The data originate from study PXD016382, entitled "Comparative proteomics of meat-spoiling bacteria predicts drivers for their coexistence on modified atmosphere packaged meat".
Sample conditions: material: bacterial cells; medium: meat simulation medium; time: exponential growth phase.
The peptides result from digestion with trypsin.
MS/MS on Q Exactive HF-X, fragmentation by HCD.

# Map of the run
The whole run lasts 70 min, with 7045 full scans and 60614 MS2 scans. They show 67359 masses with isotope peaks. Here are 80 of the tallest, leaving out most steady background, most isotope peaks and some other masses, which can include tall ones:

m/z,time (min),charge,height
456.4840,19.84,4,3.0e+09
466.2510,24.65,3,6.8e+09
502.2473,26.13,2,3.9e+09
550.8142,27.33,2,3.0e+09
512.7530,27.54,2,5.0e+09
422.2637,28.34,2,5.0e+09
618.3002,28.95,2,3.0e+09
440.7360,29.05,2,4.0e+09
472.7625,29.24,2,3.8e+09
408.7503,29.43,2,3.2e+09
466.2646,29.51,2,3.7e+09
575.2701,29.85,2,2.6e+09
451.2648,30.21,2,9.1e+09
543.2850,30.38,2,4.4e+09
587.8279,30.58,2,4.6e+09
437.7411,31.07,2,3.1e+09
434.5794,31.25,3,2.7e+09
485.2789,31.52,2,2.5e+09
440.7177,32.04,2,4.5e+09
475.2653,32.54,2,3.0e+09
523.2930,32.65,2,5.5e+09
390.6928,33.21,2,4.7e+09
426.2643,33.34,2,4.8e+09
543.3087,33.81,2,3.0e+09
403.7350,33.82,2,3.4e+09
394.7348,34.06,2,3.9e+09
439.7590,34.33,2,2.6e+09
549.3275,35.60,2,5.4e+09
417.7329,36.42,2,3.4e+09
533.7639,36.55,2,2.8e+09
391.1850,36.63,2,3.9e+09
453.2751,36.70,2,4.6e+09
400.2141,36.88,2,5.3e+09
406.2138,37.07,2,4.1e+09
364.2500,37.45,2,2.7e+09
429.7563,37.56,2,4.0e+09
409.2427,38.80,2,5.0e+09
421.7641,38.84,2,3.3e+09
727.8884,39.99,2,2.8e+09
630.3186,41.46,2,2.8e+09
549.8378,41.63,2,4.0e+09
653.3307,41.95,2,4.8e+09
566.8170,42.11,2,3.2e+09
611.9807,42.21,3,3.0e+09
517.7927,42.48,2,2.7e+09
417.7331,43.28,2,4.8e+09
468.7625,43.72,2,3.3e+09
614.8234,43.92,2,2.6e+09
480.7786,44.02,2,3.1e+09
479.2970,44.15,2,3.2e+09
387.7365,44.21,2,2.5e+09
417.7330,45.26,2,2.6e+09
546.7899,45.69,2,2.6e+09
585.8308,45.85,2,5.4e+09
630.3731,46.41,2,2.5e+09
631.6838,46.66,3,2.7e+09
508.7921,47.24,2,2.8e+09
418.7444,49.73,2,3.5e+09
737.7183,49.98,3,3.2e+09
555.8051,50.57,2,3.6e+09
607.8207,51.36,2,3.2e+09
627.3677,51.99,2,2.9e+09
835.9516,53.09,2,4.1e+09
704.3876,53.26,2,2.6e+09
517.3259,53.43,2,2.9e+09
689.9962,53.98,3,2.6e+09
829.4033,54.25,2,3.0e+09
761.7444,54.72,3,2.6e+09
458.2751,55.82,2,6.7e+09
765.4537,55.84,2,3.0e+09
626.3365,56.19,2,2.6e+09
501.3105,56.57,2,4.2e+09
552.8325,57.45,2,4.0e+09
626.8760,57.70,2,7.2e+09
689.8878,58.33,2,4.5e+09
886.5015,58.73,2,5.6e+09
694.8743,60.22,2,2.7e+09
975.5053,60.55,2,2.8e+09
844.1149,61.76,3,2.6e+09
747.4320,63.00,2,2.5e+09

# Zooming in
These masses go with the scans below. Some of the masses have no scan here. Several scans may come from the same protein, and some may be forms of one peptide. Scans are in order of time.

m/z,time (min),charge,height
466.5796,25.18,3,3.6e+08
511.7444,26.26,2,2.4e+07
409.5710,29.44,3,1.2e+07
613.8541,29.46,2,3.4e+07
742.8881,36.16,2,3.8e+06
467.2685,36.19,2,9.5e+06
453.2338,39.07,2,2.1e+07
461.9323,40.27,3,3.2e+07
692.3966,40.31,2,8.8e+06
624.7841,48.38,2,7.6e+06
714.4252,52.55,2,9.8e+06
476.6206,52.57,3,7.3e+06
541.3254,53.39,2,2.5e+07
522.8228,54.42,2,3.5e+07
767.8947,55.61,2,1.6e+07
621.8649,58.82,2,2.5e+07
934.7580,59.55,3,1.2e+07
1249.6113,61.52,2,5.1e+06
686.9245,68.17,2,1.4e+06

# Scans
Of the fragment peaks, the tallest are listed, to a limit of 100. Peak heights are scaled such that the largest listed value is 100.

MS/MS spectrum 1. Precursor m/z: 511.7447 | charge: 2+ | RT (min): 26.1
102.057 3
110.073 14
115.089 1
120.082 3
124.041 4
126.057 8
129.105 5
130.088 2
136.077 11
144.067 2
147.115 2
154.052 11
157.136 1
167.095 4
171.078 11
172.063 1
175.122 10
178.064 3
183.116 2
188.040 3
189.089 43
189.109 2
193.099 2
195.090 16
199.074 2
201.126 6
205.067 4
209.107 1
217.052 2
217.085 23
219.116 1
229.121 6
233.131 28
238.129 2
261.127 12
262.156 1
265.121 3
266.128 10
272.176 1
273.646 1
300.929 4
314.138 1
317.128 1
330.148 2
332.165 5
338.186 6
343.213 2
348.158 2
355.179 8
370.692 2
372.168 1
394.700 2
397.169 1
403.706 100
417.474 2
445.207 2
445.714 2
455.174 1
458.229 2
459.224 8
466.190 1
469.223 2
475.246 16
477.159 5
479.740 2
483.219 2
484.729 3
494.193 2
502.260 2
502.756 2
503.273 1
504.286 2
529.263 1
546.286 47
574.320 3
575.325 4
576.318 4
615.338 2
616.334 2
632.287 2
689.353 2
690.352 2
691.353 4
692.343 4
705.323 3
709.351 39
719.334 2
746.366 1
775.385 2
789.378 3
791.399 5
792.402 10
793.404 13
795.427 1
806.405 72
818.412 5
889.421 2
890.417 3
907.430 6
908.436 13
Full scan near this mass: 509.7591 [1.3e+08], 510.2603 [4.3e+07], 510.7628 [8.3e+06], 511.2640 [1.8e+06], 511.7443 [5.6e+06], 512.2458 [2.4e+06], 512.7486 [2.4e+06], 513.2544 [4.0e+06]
Rank 1: SEPYAHYR (99%)
Peak annotations: 102.057 [immonium E]; 110.073 [immonium H]; 136.077 [immonium Y]; 175.122 [y1]; 189.089 [a2]; 199.074 [b2-H2O]; 209.107 [int. AH]; 217.085 [b2]; 233.131 [int. PY-CO]; 261.127 [int. PY]; 273.646 [y4++]; 314.138 [b3]; 332.165 [int. PYA]; 338.186 [y2]; 355.179 [y5++]; 403.706 [y6++]; 459.224 [y7-H2O++]; 469.223 [int. PYAH]; 475.246 [y3]; 529.263 [y4-NH3]; 546.286 [y4]; 632.287 [int. PYAHY]; 709.351 [y5]; 789.378 [y6-NH3]; 806.405 [y6]

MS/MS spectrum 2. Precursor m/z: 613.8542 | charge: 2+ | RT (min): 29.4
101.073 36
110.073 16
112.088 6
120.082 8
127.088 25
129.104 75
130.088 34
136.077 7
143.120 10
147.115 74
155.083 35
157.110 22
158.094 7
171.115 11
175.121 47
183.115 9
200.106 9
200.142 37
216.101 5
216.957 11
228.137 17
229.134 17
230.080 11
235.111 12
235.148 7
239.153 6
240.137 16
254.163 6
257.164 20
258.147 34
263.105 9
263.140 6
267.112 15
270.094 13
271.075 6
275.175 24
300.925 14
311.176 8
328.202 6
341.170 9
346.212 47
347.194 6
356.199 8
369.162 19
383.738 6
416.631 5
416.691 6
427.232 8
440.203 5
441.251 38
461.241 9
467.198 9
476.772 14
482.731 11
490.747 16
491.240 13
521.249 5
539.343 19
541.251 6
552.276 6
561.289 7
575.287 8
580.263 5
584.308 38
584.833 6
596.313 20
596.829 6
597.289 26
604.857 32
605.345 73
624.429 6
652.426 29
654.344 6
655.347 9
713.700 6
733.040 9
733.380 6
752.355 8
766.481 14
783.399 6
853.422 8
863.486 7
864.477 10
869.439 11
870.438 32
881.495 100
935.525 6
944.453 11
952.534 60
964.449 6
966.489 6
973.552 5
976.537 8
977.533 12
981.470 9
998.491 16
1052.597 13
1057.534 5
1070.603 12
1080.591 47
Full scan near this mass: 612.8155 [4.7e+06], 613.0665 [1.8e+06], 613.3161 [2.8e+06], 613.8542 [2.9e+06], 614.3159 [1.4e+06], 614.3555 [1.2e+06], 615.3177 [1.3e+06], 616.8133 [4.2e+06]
Rank 1: RPTALINDAQK (99%)
Peak annotations: 101.073 [immonium Q]; 112.088 [immonium R-NH3]; 129.104 [y1-H2O]; 130.088 [y1-NH3]; 147.115 [y1]; 254.163 [b2]; 257.164 [y2-H2O]; 258.147 [y2-NH3]; 275.175 [y2]; 328.202 [y3-H2O]; 346.212 [y3]; 383.738 [b7++]; 441.251 [b8++]; 461.241 [y4]; 476.772 [b9++]; 539.343 [b5]; 575.287 [y5]; 605.345 [parent-NH3++]; 624.429 [a6]; 652.426 [b6]; 863.486 [b8-H2O]; 864.477 [b8-NH3]; 881.495 [b8]; 952.534 [b9]; 973.552 [y9]; 1052.597 [y10-H2O]; 1070.603 [y10]; 1080.591 [b10]
Likely also present: NLQSQIDNHR, 2+, precursor 612.82. Ions: 175.121 [y1]; 228.137 [b2]; 356.199 [b3]; 541.251 [y4]; 654.344 [y5]; 869.439 [y7]

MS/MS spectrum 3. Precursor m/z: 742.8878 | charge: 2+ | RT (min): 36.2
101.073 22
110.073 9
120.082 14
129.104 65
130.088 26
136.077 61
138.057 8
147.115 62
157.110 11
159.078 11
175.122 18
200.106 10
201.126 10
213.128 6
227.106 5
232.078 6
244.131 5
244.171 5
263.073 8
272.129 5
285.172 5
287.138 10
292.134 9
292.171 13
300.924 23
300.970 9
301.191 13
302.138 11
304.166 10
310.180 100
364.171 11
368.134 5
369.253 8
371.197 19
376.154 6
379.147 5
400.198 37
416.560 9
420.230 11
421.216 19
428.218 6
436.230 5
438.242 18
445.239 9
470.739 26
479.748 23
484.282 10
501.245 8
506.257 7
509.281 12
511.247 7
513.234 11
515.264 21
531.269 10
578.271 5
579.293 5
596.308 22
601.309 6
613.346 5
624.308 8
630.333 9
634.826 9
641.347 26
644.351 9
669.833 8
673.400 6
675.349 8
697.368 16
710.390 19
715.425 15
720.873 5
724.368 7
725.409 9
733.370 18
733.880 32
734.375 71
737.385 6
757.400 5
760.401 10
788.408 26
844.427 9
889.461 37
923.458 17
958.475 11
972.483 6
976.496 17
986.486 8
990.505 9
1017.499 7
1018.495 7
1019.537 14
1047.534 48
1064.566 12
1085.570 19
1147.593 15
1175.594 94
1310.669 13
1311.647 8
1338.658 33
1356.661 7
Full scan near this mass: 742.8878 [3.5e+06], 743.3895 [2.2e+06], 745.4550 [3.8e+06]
Rank 1: RQDLQFTSAQYK (99%)
Peak annotations: 101.073 [immonium Q]; 120.082 [immonium F]; 129.104 [y1-H2O]; 130.088 [y1-NH3]; 136.077 [immonium Y]; 147.115 [y1]; 159.078 [int. SA]; 200.106 [int. AQ]; 285.172 [b2]; 287.138 [int. SAQ]; 292.134 [int. QY]; 292.171 [y2-H2O]; 310.180 [y2]; 400.198 [b3]; 420.230 [y3-H2O]; 421.216 [y3-NH3]; 436.230 [b7-H2O++]; 438.242 [y3]; 445.239 [b7++]; 479.748 [b8-H2O++]; 509.281 [y4]; 515.264 [b9-H2O++]; 579.293 [b10-H2O++]; 596.308 [y5]; 613.346 [a5]; 624.308 [b5-NH3]; 641.347 [b5]; 669.833 [b11++]; 697.368 [y6]; 733.880 [parent-H2O++]; 734.375 [parent-NH3++]; 788.408 [b6]; 844.427 [y7]; 889.461 [b7]; 958.475 [b8-H2O]; 972.483 [y8]; 976.496 [b8]; 1019.537 [a9]; 1047.534 [b9]; 1085.570 [y9]; 1147.593 [a10]; 1175.594 [b10]; 1310.669 [y11-H2O]; 1311.647 [y11-NH3]; 1338.658 [b11]

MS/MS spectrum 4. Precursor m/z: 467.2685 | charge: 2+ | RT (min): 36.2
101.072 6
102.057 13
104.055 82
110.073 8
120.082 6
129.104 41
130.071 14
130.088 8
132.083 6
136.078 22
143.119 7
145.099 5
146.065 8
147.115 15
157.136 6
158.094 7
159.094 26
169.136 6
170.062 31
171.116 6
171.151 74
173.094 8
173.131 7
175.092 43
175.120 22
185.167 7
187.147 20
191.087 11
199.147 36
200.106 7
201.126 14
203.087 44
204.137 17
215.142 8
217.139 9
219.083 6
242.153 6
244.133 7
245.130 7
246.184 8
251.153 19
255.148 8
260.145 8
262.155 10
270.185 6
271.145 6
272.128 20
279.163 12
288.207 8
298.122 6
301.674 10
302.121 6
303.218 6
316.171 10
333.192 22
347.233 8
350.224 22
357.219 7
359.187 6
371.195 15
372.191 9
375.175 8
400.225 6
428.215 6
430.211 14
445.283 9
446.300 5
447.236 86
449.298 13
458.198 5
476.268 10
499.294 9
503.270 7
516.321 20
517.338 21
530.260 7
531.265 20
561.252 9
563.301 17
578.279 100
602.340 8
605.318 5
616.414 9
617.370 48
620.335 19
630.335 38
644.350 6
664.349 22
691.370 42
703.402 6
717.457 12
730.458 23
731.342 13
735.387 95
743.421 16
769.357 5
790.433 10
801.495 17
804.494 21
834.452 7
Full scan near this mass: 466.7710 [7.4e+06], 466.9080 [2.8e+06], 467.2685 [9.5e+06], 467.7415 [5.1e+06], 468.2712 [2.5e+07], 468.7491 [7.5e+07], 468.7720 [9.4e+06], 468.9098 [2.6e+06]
Rank 1: VVATSGFPR (99%)
Peak annotations: 120.082 [immonium F]; 158.094 [y1-NH3]; 171.151 [a2]; 175.120 [y1]; 199.147 [b2]; 255.148 [y2-NH3]; 270.185 [b3]; 476.268 [y4]; 563.301 [y5]; 644.350 [b7-H2O]; 664.349 [y6]; 735.387 [y7]; 834.452 [y8]

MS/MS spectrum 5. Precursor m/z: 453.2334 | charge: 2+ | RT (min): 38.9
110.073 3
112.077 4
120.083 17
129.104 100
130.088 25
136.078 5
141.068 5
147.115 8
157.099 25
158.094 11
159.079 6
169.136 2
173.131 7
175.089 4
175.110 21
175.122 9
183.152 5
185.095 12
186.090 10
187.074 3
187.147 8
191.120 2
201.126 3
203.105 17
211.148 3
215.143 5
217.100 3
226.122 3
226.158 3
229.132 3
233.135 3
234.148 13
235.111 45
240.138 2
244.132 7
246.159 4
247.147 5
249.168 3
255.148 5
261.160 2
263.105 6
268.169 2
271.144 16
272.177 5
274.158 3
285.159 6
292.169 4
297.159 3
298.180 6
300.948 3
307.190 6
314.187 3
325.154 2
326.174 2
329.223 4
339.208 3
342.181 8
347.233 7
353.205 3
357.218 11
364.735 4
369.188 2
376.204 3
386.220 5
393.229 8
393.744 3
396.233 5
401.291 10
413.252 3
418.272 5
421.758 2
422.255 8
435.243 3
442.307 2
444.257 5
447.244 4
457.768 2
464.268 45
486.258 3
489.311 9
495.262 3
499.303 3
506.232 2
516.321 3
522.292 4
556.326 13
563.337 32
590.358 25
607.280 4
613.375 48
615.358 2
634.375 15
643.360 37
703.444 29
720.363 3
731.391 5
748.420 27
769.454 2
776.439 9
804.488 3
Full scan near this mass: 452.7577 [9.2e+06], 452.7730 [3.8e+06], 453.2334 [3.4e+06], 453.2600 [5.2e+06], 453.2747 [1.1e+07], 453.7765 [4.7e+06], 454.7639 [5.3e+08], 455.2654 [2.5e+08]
Rank 1: DFSGLNPR (98%)
Peak annotations: 120.083 [immonium F]; 158.094 [y1-NH3]; 175.122 [y1]; 235.111 [a2]; 255.148 [y2-NH3]; 263.105 [b2]; 272.177 [y2]; 369.188 [y3-NH3]; 386.220 [y3]; 499.303 [y4]; 556.326 [y5]; 643.360 [y6]
Likely also present: TTLTAAISK, 2+, precursor 453.27. Ions: 147.115 [y1]; 203.105 [b2]; 234.148 [y2]; 347.233 [y3]; 418.272 [y4]; 489.311 [y5]; 590.358 [y6]; 703.444 [y7]; 804.488 [y8]

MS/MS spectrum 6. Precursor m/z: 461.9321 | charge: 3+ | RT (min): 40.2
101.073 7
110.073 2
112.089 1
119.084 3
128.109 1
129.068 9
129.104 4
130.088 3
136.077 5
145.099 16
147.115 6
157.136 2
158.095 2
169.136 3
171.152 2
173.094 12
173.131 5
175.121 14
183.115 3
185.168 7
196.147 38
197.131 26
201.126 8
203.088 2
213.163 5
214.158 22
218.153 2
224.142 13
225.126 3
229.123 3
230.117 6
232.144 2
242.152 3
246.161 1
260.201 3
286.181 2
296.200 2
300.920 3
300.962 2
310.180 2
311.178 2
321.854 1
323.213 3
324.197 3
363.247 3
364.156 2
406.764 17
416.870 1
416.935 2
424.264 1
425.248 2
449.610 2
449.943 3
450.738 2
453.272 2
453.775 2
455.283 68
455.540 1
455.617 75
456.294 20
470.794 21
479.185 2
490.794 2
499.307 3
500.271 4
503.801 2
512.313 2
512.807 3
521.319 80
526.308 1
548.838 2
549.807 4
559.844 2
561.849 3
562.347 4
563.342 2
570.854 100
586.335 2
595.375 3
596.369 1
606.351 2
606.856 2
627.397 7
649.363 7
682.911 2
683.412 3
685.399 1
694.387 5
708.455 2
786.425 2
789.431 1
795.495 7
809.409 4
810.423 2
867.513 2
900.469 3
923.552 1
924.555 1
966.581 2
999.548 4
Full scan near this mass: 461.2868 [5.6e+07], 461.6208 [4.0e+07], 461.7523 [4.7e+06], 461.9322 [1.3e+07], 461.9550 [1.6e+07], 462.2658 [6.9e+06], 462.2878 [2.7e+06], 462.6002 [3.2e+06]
Rank 1: TALVVNHPELYK (90%)
Peak annotations: 110.073 [immonium H]; 129.104 [y1-H2O]; 130.088 [y1-NH3]; 136.077 [immonium Y]; 145.099 [a2]; 147.115 [y1]; 173.094 [b2]; 286.181 [b3]; 310.180 [y2]; 450.738 [y7++]; 500.271 [y8++]; 549.807 [y9++]; 606.351 [y10++]; 606.856 [y10++ M+1]; 649.363 [y5]; 786.425 [y6]; 900.469 [y7]

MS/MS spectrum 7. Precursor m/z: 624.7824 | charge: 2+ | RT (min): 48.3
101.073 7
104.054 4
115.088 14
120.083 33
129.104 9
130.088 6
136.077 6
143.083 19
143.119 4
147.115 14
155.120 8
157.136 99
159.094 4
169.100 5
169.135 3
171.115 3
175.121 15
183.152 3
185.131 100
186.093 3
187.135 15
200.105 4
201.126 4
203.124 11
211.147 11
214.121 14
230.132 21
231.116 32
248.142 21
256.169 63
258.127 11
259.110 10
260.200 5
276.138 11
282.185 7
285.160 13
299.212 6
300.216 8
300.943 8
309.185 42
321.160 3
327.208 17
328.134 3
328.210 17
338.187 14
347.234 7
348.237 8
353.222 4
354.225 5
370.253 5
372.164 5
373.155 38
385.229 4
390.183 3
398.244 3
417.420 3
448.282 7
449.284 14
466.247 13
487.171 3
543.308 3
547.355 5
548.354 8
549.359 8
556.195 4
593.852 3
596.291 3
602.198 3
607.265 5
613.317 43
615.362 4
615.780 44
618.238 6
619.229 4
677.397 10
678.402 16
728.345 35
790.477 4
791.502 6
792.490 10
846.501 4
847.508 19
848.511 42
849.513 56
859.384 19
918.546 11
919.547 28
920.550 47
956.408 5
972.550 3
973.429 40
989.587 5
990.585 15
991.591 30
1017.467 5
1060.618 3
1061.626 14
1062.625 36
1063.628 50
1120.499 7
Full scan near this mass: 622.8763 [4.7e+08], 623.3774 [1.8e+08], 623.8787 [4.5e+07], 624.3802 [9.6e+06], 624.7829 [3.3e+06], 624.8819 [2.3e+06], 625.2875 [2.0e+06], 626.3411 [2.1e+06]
Rank 1: QFNMDFQYR (90%)
Peak annotations: 101.073 [a1]; 104.054 [immonium M]; 120.083 [immonium F]; 136.077 [immonium Y]; 175.121 [y1]; 248.142 [a2]; 258.127 [b2-H2O]; 259.110 [b2-NH3]; 276.138 [b2]; 321.160 [y2-NH3]; 338.187 [y2]; 373.155 [b3-NH3]; 390.183 [b3]; 466.247 [y3]; 596.291 [y4-NH3]; 613.317 [y4]; 615.780 [parent-H2O++]; 618.238 [b5-H2O]; 619.229 [b5-NH3]; 728.345 [y5]; 859.384 [y6]; 956.408 [y7-NH3]; 973.429 [y7]; 1120.499 [y8]

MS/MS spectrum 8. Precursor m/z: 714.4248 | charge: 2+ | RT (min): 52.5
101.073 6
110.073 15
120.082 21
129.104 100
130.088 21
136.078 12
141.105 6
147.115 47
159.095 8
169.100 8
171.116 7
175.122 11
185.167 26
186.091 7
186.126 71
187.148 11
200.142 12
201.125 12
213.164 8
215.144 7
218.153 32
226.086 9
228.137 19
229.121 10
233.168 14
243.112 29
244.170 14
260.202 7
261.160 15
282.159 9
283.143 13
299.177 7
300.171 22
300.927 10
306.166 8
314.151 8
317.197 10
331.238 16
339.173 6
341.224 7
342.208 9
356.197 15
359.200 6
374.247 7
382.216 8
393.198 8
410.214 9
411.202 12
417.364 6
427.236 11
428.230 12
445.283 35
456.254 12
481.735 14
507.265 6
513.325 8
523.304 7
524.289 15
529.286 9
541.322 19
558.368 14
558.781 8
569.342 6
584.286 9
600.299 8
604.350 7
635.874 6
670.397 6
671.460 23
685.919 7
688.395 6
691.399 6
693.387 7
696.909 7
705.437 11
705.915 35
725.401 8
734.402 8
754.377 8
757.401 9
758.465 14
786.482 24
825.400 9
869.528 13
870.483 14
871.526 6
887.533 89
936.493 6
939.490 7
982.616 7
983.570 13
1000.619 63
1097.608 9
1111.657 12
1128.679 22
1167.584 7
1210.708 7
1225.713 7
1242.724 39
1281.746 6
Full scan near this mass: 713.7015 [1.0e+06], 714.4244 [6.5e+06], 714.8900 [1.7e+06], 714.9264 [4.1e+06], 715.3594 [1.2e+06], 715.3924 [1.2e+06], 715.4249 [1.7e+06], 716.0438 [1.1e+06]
Rank 1: GKNQLTDLINLAK (99%)
Peak annotations: 101.073 [immonium Q]; 129.104 [y1-H2O]; 130.088 [y1-NH3]; 147.115 [y1]; 169.100 [b2-NH3]; 186.126 [b2]; 187.148 [int. LT-CO]; 200.142 [y2-H2O]; 201.125 [y2-NH3]; 215.144 [int. LT]; 218.153 [y2]; 228.137 [int. IN]; 229.121 [int. DL]; 243.112 [int. NQ]; 282.159 [b3-H2O]; 283.143 [b3-NH3]; 299.177 [int. NLA]; 300.171 [b3]; 331.238 [y3]; 341.224 [int. LIN]; 342.208 [int. DLI]; 356.197 [int. NQL]; 411.202 [b4-NH3]; 427.236 [b8-NH3++]; 428.230 [b4]; 445.283 [y4]; 456.254 [int. DLIN]; 513.325 [a5]; 523.304 [b5-H2O]; 524.289 [b5-NH3]; 541.322 [b5]; 558.368 [y5]; 671.460 [y6]; 685.919 [y12++]; 705.915 [parent-NH3++]; 757.401 [b7]; 786.482 [y7]; 869.528 [y8-H2O]; 870.483 [b8]; 887.533 [y8]; 982.616 [y9-H2O]; 983.570 [b9]; 1000.619 [y9]; 1097.608 [b10]; 1111.657 [y10-NH3]; 1128.679 [y10]; 1210.708 [b11]; 1242.724 [y11]; 1281.746 [b12]

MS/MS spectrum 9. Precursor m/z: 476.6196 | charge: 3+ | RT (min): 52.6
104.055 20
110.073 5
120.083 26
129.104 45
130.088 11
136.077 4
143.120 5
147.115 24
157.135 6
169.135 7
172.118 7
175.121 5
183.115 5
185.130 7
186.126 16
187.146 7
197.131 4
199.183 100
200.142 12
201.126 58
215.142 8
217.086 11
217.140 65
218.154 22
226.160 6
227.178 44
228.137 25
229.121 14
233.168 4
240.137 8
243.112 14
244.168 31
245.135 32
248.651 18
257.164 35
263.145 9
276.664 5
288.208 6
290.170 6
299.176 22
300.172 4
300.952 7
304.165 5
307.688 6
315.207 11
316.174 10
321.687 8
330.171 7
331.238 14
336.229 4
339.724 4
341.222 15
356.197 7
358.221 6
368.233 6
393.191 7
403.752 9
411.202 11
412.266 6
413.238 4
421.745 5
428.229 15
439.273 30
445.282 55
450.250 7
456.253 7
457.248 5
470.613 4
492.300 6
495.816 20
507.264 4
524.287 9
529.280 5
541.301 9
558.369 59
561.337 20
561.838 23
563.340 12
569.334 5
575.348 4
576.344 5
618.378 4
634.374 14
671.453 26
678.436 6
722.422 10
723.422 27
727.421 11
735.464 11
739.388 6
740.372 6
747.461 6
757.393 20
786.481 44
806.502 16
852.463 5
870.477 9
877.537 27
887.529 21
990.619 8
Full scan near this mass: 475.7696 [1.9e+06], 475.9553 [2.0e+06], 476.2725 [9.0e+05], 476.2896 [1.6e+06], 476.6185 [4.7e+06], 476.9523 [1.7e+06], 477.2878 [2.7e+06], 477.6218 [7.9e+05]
Same neutral mass as scan 8, at another charge and at about the same time. Recurring here: scan 8's y1, y2, y3, y4, y5, y6, y7 and y8.
Rank 1: GKNQLTDLINLAK (99%)
Peak annotations: 129.104 [y1-H2O]; 130.088 [y1-NH3]; 147.115 [y1]; 186.126 [b2]; 200.142 [y2-H2O]; 201.126 [y2-NH3]; 218.154 [y2]; 299.176 [int. NLA]; 300.172 [b3]; 321.687 [b6++]; 330.171 [int. LTD]; 331.238 [y3]; 336.229 [y6++]; 341.222 [int. LIN]; 356.197 [int. NQL]; 411.202 [b4-NH3]; 428.229 [b4]; 445.282 [y4]; 456.253 [int. DLIN]; 457.248 [int. NQLT]; 470.613 [parent-H2O+++]; 492.300 [y9-NH3++]; 524.287 [b5-NH3]; 558.369 [y5]; 671.453 [y6]; 739.388 [b7-H2O]; 740.372 [b7-NH3]; 757.393 [b7]; 786.481 [y7]; 852.463 [b8-H2O]; 870.477 [b8]; 887.529 [y8]

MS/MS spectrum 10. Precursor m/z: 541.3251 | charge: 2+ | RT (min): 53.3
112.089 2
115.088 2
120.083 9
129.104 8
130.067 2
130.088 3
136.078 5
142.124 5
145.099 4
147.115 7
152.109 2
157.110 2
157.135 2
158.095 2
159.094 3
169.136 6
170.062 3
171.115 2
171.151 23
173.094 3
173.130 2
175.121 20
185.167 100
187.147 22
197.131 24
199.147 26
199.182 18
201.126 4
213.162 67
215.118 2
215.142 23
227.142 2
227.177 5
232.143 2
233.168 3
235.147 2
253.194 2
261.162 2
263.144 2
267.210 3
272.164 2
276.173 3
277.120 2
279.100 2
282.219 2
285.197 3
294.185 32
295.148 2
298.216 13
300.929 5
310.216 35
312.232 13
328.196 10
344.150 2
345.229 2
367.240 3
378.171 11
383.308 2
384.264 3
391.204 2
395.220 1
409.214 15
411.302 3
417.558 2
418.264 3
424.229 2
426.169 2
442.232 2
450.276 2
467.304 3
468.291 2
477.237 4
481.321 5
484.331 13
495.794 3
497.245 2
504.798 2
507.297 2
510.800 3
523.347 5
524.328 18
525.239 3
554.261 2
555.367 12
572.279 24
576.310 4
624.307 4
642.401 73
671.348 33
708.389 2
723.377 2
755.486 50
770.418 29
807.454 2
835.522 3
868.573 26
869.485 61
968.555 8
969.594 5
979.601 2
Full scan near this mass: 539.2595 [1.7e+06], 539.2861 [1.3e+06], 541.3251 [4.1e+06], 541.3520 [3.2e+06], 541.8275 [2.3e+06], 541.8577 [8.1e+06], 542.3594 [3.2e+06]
Rank 1: IVVVVYDFK (99%)
Peak annotations: 120.083 [immonium F]; 129.104 [y1-H2O]; 130.088 [y1-NH3]; 136.078 [immonium Y]; 147.115 [y1]; 171.151 [int. VV-CO]; 185.167 [a2]; 199.147 [int. VV]; 213.162 [b2]; 235.147 [int. VY-CO]; 263.144 [int. VY]; 276.173 [y2-H2O]; 279.100 [int. YD]; 294.185 [y2]; 298.216 [int. VVV]; 312.232 [b3]; 378.171 [int. VYD]; 383.308 [a4]; 391.204 [y3-H2O]; 409.214 [y3]; 411.302 [b4]; 426.169 [int. YDF]; 477.237 [int. VVYD]; 525.239 [int. VYDF]; 572.279 [y4]; 671.348 [y5]; 770.418 [y6]; 869.485 [y7]; 968.555 [y8]

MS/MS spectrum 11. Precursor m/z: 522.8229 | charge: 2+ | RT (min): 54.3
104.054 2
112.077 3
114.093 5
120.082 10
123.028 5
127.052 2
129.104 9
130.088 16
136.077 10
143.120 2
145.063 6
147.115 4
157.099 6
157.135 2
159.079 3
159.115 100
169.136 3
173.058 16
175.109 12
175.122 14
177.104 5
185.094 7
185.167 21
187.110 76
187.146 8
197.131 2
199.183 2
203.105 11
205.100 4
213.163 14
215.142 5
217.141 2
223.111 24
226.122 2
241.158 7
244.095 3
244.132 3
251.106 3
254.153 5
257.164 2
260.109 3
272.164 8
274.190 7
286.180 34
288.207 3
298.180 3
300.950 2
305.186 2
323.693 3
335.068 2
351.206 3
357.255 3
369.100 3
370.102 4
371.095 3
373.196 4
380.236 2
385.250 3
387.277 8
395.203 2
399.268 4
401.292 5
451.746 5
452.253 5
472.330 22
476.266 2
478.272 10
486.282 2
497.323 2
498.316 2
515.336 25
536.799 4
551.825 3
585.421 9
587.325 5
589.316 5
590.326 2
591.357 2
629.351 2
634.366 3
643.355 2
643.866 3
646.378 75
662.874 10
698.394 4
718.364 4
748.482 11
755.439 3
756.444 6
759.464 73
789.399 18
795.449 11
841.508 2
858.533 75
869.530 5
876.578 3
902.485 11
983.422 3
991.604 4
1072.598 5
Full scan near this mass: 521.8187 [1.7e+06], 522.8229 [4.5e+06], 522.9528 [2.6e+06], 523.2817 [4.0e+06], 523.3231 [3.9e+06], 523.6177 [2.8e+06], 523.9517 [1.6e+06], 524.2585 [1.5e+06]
Rank 1: SVVLMQLVR (99%)
Peak annotations: 104.054 [immonium M]; 159.115 [a2]; 175.122 [y1]; 185.167 [int. VL-CO]; 187.110 [b2]; 213.163 [int. VL]; 257.164 [y2-NH3]; 260.109 [int. MQ]; 274.190 [y2]; 286.180 [b3]; 323.693 [y5++]; 373.196 [int. LMQ]; 380.236 [y6++]; 387.277 [y3]; 399.268 [b4]; 486.282 [int. LMQL]; 497.323 [y4-H2O]; 515.336 [y4]; 629.351 [y5-NH3]; 646.378 [y5]; 759.464 [y6]; 841.508 [y7-NH3]; 858.533 [y7]
Likely also present: DGAGFEDKYIALLR, 3+, precursor 523.28. Ions: 173.058 [b2]; 244.095 [b3]; 288.207 [y2]; 401.292 [y3]; 472.330 [y4]; 748.482 [y6]; 876.578 [y7]; 983.422 [b9]; 991.604 [y8]

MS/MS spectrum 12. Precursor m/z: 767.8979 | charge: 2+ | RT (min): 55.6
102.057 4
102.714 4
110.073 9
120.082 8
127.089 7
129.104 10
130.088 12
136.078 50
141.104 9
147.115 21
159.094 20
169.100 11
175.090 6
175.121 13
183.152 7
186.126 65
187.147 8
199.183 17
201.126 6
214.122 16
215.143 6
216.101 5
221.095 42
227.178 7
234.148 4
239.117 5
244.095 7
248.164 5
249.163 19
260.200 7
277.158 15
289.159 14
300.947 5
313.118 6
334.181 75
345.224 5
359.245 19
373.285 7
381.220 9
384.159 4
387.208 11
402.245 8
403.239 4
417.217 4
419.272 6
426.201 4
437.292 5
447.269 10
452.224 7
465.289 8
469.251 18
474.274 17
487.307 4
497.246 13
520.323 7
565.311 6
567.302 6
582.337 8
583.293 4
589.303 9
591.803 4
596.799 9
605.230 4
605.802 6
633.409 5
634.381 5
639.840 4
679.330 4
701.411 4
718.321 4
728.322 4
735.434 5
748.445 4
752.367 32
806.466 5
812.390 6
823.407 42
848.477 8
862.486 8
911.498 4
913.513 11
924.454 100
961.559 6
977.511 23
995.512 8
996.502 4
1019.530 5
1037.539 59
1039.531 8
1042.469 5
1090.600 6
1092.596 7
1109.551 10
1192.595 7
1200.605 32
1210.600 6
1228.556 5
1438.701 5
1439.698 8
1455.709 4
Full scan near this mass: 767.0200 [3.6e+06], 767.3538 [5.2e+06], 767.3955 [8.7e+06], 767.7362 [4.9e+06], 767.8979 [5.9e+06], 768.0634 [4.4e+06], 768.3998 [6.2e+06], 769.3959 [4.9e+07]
Rank 1: YGLYITAYDDALR picked at isotope +1 (50%); else YGLYLTAYDDALR picked at isotope +1 (50%)
The sequence fits with Ile and with Leu.
Peak annotations under the best match: 136.078 [immonium Y]; 175.121 [y1]; 187.147 [int. IT-CO]; 215.143 [int. IT]; 221.095 [b2]; 249.163 [int. LY-CO]; 277.158 [int. LY]; 334.181 [b3]; 359.245 [y3]; 447.269 [int. GLYI]; 469.251 [a4]; 474.274 [y4]; 497.246 [b4]; 589.303 [y5]; 591.803 [y10-H2O++]; 752.367 [y6]; 823.407 [y7]; 924.454 [y8]; 1019.530 [y9-H2O]; 1037.539 [y9]; 1200.605 [y10]

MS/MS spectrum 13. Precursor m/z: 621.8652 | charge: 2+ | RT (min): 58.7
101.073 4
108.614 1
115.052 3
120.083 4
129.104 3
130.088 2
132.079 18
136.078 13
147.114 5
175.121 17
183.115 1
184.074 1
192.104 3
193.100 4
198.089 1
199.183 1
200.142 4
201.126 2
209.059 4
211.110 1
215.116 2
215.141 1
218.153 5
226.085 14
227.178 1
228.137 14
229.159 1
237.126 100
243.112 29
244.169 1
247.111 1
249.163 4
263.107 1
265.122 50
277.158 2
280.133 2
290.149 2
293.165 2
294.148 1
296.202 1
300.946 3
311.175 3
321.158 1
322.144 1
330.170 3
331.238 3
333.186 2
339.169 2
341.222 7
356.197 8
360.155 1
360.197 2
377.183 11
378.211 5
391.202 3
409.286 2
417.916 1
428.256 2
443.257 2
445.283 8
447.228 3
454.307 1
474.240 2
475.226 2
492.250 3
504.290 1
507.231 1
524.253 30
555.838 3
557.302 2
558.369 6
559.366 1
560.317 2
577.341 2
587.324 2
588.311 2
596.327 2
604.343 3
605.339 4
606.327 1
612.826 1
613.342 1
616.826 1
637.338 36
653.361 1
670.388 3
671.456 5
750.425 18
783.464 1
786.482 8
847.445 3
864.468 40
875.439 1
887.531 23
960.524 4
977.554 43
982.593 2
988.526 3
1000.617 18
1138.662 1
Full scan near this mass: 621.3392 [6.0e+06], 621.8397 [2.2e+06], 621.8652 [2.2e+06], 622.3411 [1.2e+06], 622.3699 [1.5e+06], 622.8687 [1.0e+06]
Against scan 8, this peptide measures about 185.12 Da lighter. The peaks in common include scan 8's y2, y3, y4, y5, y6, y7, y8 and y9. Moved by the same mass: that scan's b4 to 243.112 (b2 here), b5 to 356.197 (b3 here).
Rank 1: NQLTDLINLAK (99%)
Peak annotations: 101.073 [immonium Q]; 129.104 [y1-H2O]; 130.088 [y1-NH3]; 147.114 [y1]; 200.142 [y2-H2O]; 201.126 [y2-NH3]; 215.116 [a2]; 218.153 [y2]; 226.085 [b2-NH3]; 243.112 [b2]; 330.170 [int. LTD]; 331.238 [y3]; 339.169 [b3-NH3]; 341.222 [int. LIN]; 356.197 [b3]; 428.256 [y4-NH3]; 443.257 [int. LTDL]; 445.283 [y4]; 454.307 [int. LINL]; 555.838 [y10-H2O++]; 558.369 [y5]; 671.456 [y6]; 786.482 [y7]; 887.531 [y8]; 1000.617 [y9]
Likely also present: TYLNLLFSDR, 2+, precursor 621.34. Ions: 175.121 [y1]; 265.122 [b2]; 290.149 [y2]; 377.183 [y3]; 492.250 [b4]; 524.253 [y4]; 605.339 [b5]; 637.338 [y5]; 750.425 [y6]; 864.468 [y7]; 977.554 [y8]

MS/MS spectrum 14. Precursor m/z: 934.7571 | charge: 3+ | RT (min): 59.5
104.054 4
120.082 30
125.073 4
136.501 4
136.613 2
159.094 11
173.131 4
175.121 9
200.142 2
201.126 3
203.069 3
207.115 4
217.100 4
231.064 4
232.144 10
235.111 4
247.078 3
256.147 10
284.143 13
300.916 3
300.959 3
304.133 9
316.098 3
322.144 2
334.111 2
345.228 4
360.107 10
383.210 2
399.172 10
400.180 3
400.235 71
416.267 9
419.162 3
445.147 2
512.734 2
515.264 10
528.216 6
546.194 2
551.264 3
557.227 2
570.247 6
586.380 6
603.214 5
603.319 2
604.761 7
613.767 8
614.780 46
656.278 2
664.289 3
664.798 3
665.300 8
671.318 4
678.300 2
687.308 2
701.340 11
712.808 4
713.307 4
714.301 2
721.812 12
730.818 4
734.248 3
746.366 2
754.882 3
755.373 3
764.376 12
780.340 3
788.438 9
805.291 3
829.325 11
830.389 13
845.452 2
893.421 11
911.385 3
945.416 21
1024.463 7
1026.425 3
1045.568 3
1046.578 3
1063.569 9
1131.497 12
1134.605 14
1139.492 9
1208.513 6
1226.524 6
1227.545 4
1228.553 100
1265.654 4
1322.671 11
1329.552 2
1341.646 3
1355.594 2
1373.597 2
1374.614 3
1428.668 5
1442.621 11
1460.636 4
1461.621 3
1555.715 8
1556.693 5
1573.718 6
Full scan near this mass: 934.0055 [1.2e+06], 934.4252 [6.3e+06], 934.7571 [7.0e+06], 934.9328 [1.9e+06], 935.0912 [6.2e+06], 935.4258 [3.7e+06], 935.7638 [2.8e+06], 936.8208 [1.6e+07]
Rank 1: IDGQHNVEMDSFSLPWDEWDPQR picked at isotope +1 (99%)
Peak annotations: 104.054 [immonium M]; 120.082 [immonium F]; 159.094 [immonium W]; 175.121 [y1]; 201.126 [a2]; 203.069 [int. DS]; 207.115 [int. SF-CO]; 217.100 [int. SF-H2O]; 235.111 [int. SF]; 247.078 [int. MD]; 256.147 [int. PW-CO]; 284.143 [int. PW]; 304.133 [int. SFS-H2O]; 316.098 [int. MDS-H2O]; 322.144 [int. SFS]; 334.111 [int. MDS]; 383.210 [y3-NH3]; 399.172 [int. PWD]; 400.235 [y3]; 512.734 [b9++]; 515.264 [y4]; 528.216 [int. PWDE]; 546.194 [int. DEWD]; 551.264 [b5]; 570.247 [b10++]; 604.761 [b11-H2O++]; 613.767 [b11++]; 614.780 [y9++]; 671.318 [y10++]; 678.300 [b12-H2O++]; 701.340 [y5]; 714.301 [int. PWDEW]; 721.812 [b13-H2O++]; 730.818 [b13++]; 746.366 [b7-H2O]; 764.376 [b7]; 829.325 [int. PWDEWD]; 830.389 [y6]; 893.421 [b8]; 945.416 [y7]; 1024.463 [b9]; 1131.497 [y8]; 1139.492 [b10]; 1208.513 [b11-H2O]; 1226.524 [b11]; 1228.553 [y9]; 1341.646 [y10]; 1355.594 [b12-H2O]; 1373.597 [b12]; 1428.668 [y11]; 1442.621 [b13-H2O]; 1460.636 [b13]; 1555.715 [b14-H2O]; 1556.693 [b14-NH3]; 1573.718 [b14]

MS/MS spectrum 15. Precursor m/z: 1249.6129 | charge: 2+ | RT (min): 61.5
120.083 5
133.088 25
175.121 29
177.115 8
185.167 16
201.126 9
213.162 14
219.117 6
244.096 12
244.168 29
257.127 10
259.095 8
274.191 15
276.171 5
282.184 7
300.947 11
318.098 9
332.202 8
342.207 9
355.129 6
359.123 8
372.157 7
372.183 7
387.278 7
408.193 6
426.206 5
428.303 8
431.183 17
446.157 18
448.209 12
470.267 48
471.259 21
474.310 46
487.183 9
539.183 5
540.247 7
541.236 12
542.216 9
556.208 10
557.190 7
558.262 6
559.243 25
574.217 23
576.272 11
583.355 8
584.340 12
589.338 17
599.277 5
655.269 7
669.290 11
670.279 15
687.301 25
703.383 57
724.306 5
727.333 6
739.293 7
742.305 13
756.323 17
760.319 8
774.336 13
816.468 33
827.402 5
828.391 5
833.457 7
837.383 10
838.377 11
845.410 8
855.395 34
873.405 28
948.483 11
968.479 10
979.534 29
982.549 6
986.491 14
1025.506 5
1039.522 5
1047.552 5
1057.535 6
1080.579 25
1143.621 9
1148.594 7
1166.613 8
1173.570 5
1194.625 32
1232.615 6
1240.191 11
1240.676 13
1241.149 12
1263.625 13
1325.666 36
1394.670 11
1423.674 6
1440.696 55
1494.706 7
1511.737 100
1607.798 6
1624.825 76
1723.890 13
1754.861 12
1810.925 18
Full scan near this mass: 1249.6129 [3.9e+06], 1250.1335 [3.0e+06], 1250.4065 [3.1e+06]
Rank 1: LSDDQQSVIADMNTYINDSIVR picked at isotope +1 (99%)
Peak annotations: 175.121 [y1]; 185.167 [int. VI-CO]; 201.126 [b2]; 213.162 [int. VI]; 244.096 [int. DQ]; 257.127 [int. QQ]; 274.191 [y2]; 318.098 [int. SDD]; 359.123 [int. DDQ]; 372.157 [int. DQQ]; 387.278 [y3]; 431.183 [b4]; 446.157 [int. SDDQ]; 474.310 [y4]; 487.183 [int. DDQQ]; 541.236 [b5-H2O]; 542.216 [b5-NH3]; 559.243 [b5]; 589.338 [y5]; 669.290 [b6-H2O]; 670.279 [b6-NH3]; 687.301 [b6]; 703.383 [y6]; 756.323 [b7-H2O]; 774.336 [b7]; 816.468 [y7]; 845.410 [a8]; 855.395 [b8-H2O]; 873.405 [b8]; 968.479 [b9-H2O]; 979.534 [y8]; 986.491 [b9]; 1025.506 [y18-NH3++]; 1039.522 [b10-H2O]; 1057.535 [b10]; 1080.579 [y9]; 1194.625 [y10]; 1325.666 [y11]; 1423.674 [y12-NH3]; 1440.696 [y12]; 1494.706 [y13-NH3]; 1511.737 [y13]; 1607.798 [y14-NH3]; 1624.825 [y14]; 1723.890 [y15]; 1810.925 [y16]

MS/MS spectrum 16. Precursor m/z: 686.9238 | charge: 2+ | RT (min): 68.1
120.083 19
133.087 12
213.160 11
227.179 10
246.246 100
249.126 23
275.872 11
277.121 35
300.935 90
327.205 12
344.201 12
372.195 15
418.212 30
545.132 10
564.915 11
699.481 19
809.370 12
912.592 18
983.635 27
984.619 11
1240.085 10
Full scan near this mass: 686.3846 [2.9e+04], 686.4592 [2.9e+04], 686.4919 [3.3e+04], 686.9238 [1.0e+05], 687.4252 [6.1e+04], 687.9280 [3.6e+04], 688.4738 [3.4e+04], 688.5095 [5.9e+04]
Rank 1: EFIANVLNVLIK (90%)
Peak annotations: 120.083 [immonium F]; 249.126 [a2]; 277.121 [b2]; 327.205 [int. NVL]; 372.195 [b3-H2O]; 699.481 [y6]; 912.592 [y8]; 983.635 [y9]

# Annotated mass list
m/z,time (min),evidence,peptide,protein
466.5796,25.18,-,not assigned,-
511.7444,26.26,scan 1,SEPYAHYR,DUF2075 domain-containing protein (A0A9Q3SZP0)
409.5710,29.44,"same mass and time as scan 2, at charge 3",RPTALINDAQK,DUF2075 domain-containing protein (A0A9Q3SZP0)
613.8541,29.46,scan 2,RPTALINDAQK,DUF2075 domain-containing protein (A0A9Q3SZP0)
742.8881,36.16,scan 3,RQDLQFTSAQYK,DUF2075 domain-containing protein (A0A9Q3SZP0)
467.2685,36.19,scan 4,VVATSGFPR,DUF2075 domain-containing protein (A0A9Q3SZP0)
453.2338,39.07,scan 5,DFSGLNPR,DUF2075 domain-containing protein (A0A9Q3SZP0)
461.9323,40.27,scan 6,TALVVNHPELYK,DUF2075 domain-containing protein (A0A9Q3SZP0)
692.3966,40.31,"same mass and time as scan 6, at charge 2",TALVVNHPELYK,DUF2075 domain-containing protein (A0A9Q3SZP0)
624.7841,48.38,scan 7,QFNMDFQYR,DUF2075 domain-containing protein (A0A9Q3SZP0)
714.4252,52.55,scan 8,GKNQLTDLINLAK,DUF2075 domain-containing protein (A0A9Q3SZP0)
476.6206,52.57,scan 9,GKNQLTDLINLAK,DUF2075 domain-containing protein (A0A9Q3SZP0)
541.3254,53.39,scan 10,IVVVVYDFK,DUF2075 domain-containing protein (A0A9Q3SZP0)
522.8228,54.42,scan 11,SVVLMQLVR,DUF2075 domain-containing protein (A0A9Q3SZP0)
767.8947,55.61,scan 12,YGLYITAYDDALR picked at isotope +1 (I or L uncertain),DUF2075 domain-containing protein (A0A9Q3SZP0)
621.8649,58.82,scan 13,NQLTDLINLAK,DUF2075 domain-containing protein (A0A9Q3SZP0)
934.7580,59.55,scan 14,IDGQHNVEMDSFSLPWDEWDPQR picked at isotope +1,DUF2075 domain-containing protein (A0A9Q3SZP0)
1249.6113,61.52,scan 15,LSDDQQSVIADMNTYINDSIVR picked at isotope +1,DUF2075 domain-containing protein (A0A9Q3SZP0)
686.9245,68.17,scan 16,EFIANVLNVLIK,DUF2075 domain-containing protein (A0A9Q3SZP0)

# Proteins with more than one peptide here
- Scans 1, 2, 3, 4, 5, 6, 7, 8, 9, 10, 11, 12, 13, 14, 15 and 16: 15 peptides of DUF2075 domain-containing protein (KIJ12_09105, A0A9Q3SZP0). These scans cover residues 14-35, 52-60, 70-81, 89-96, 100-110, 130-159, 184-192, 248-279, 339-362 and 366-378 of its 388 residues.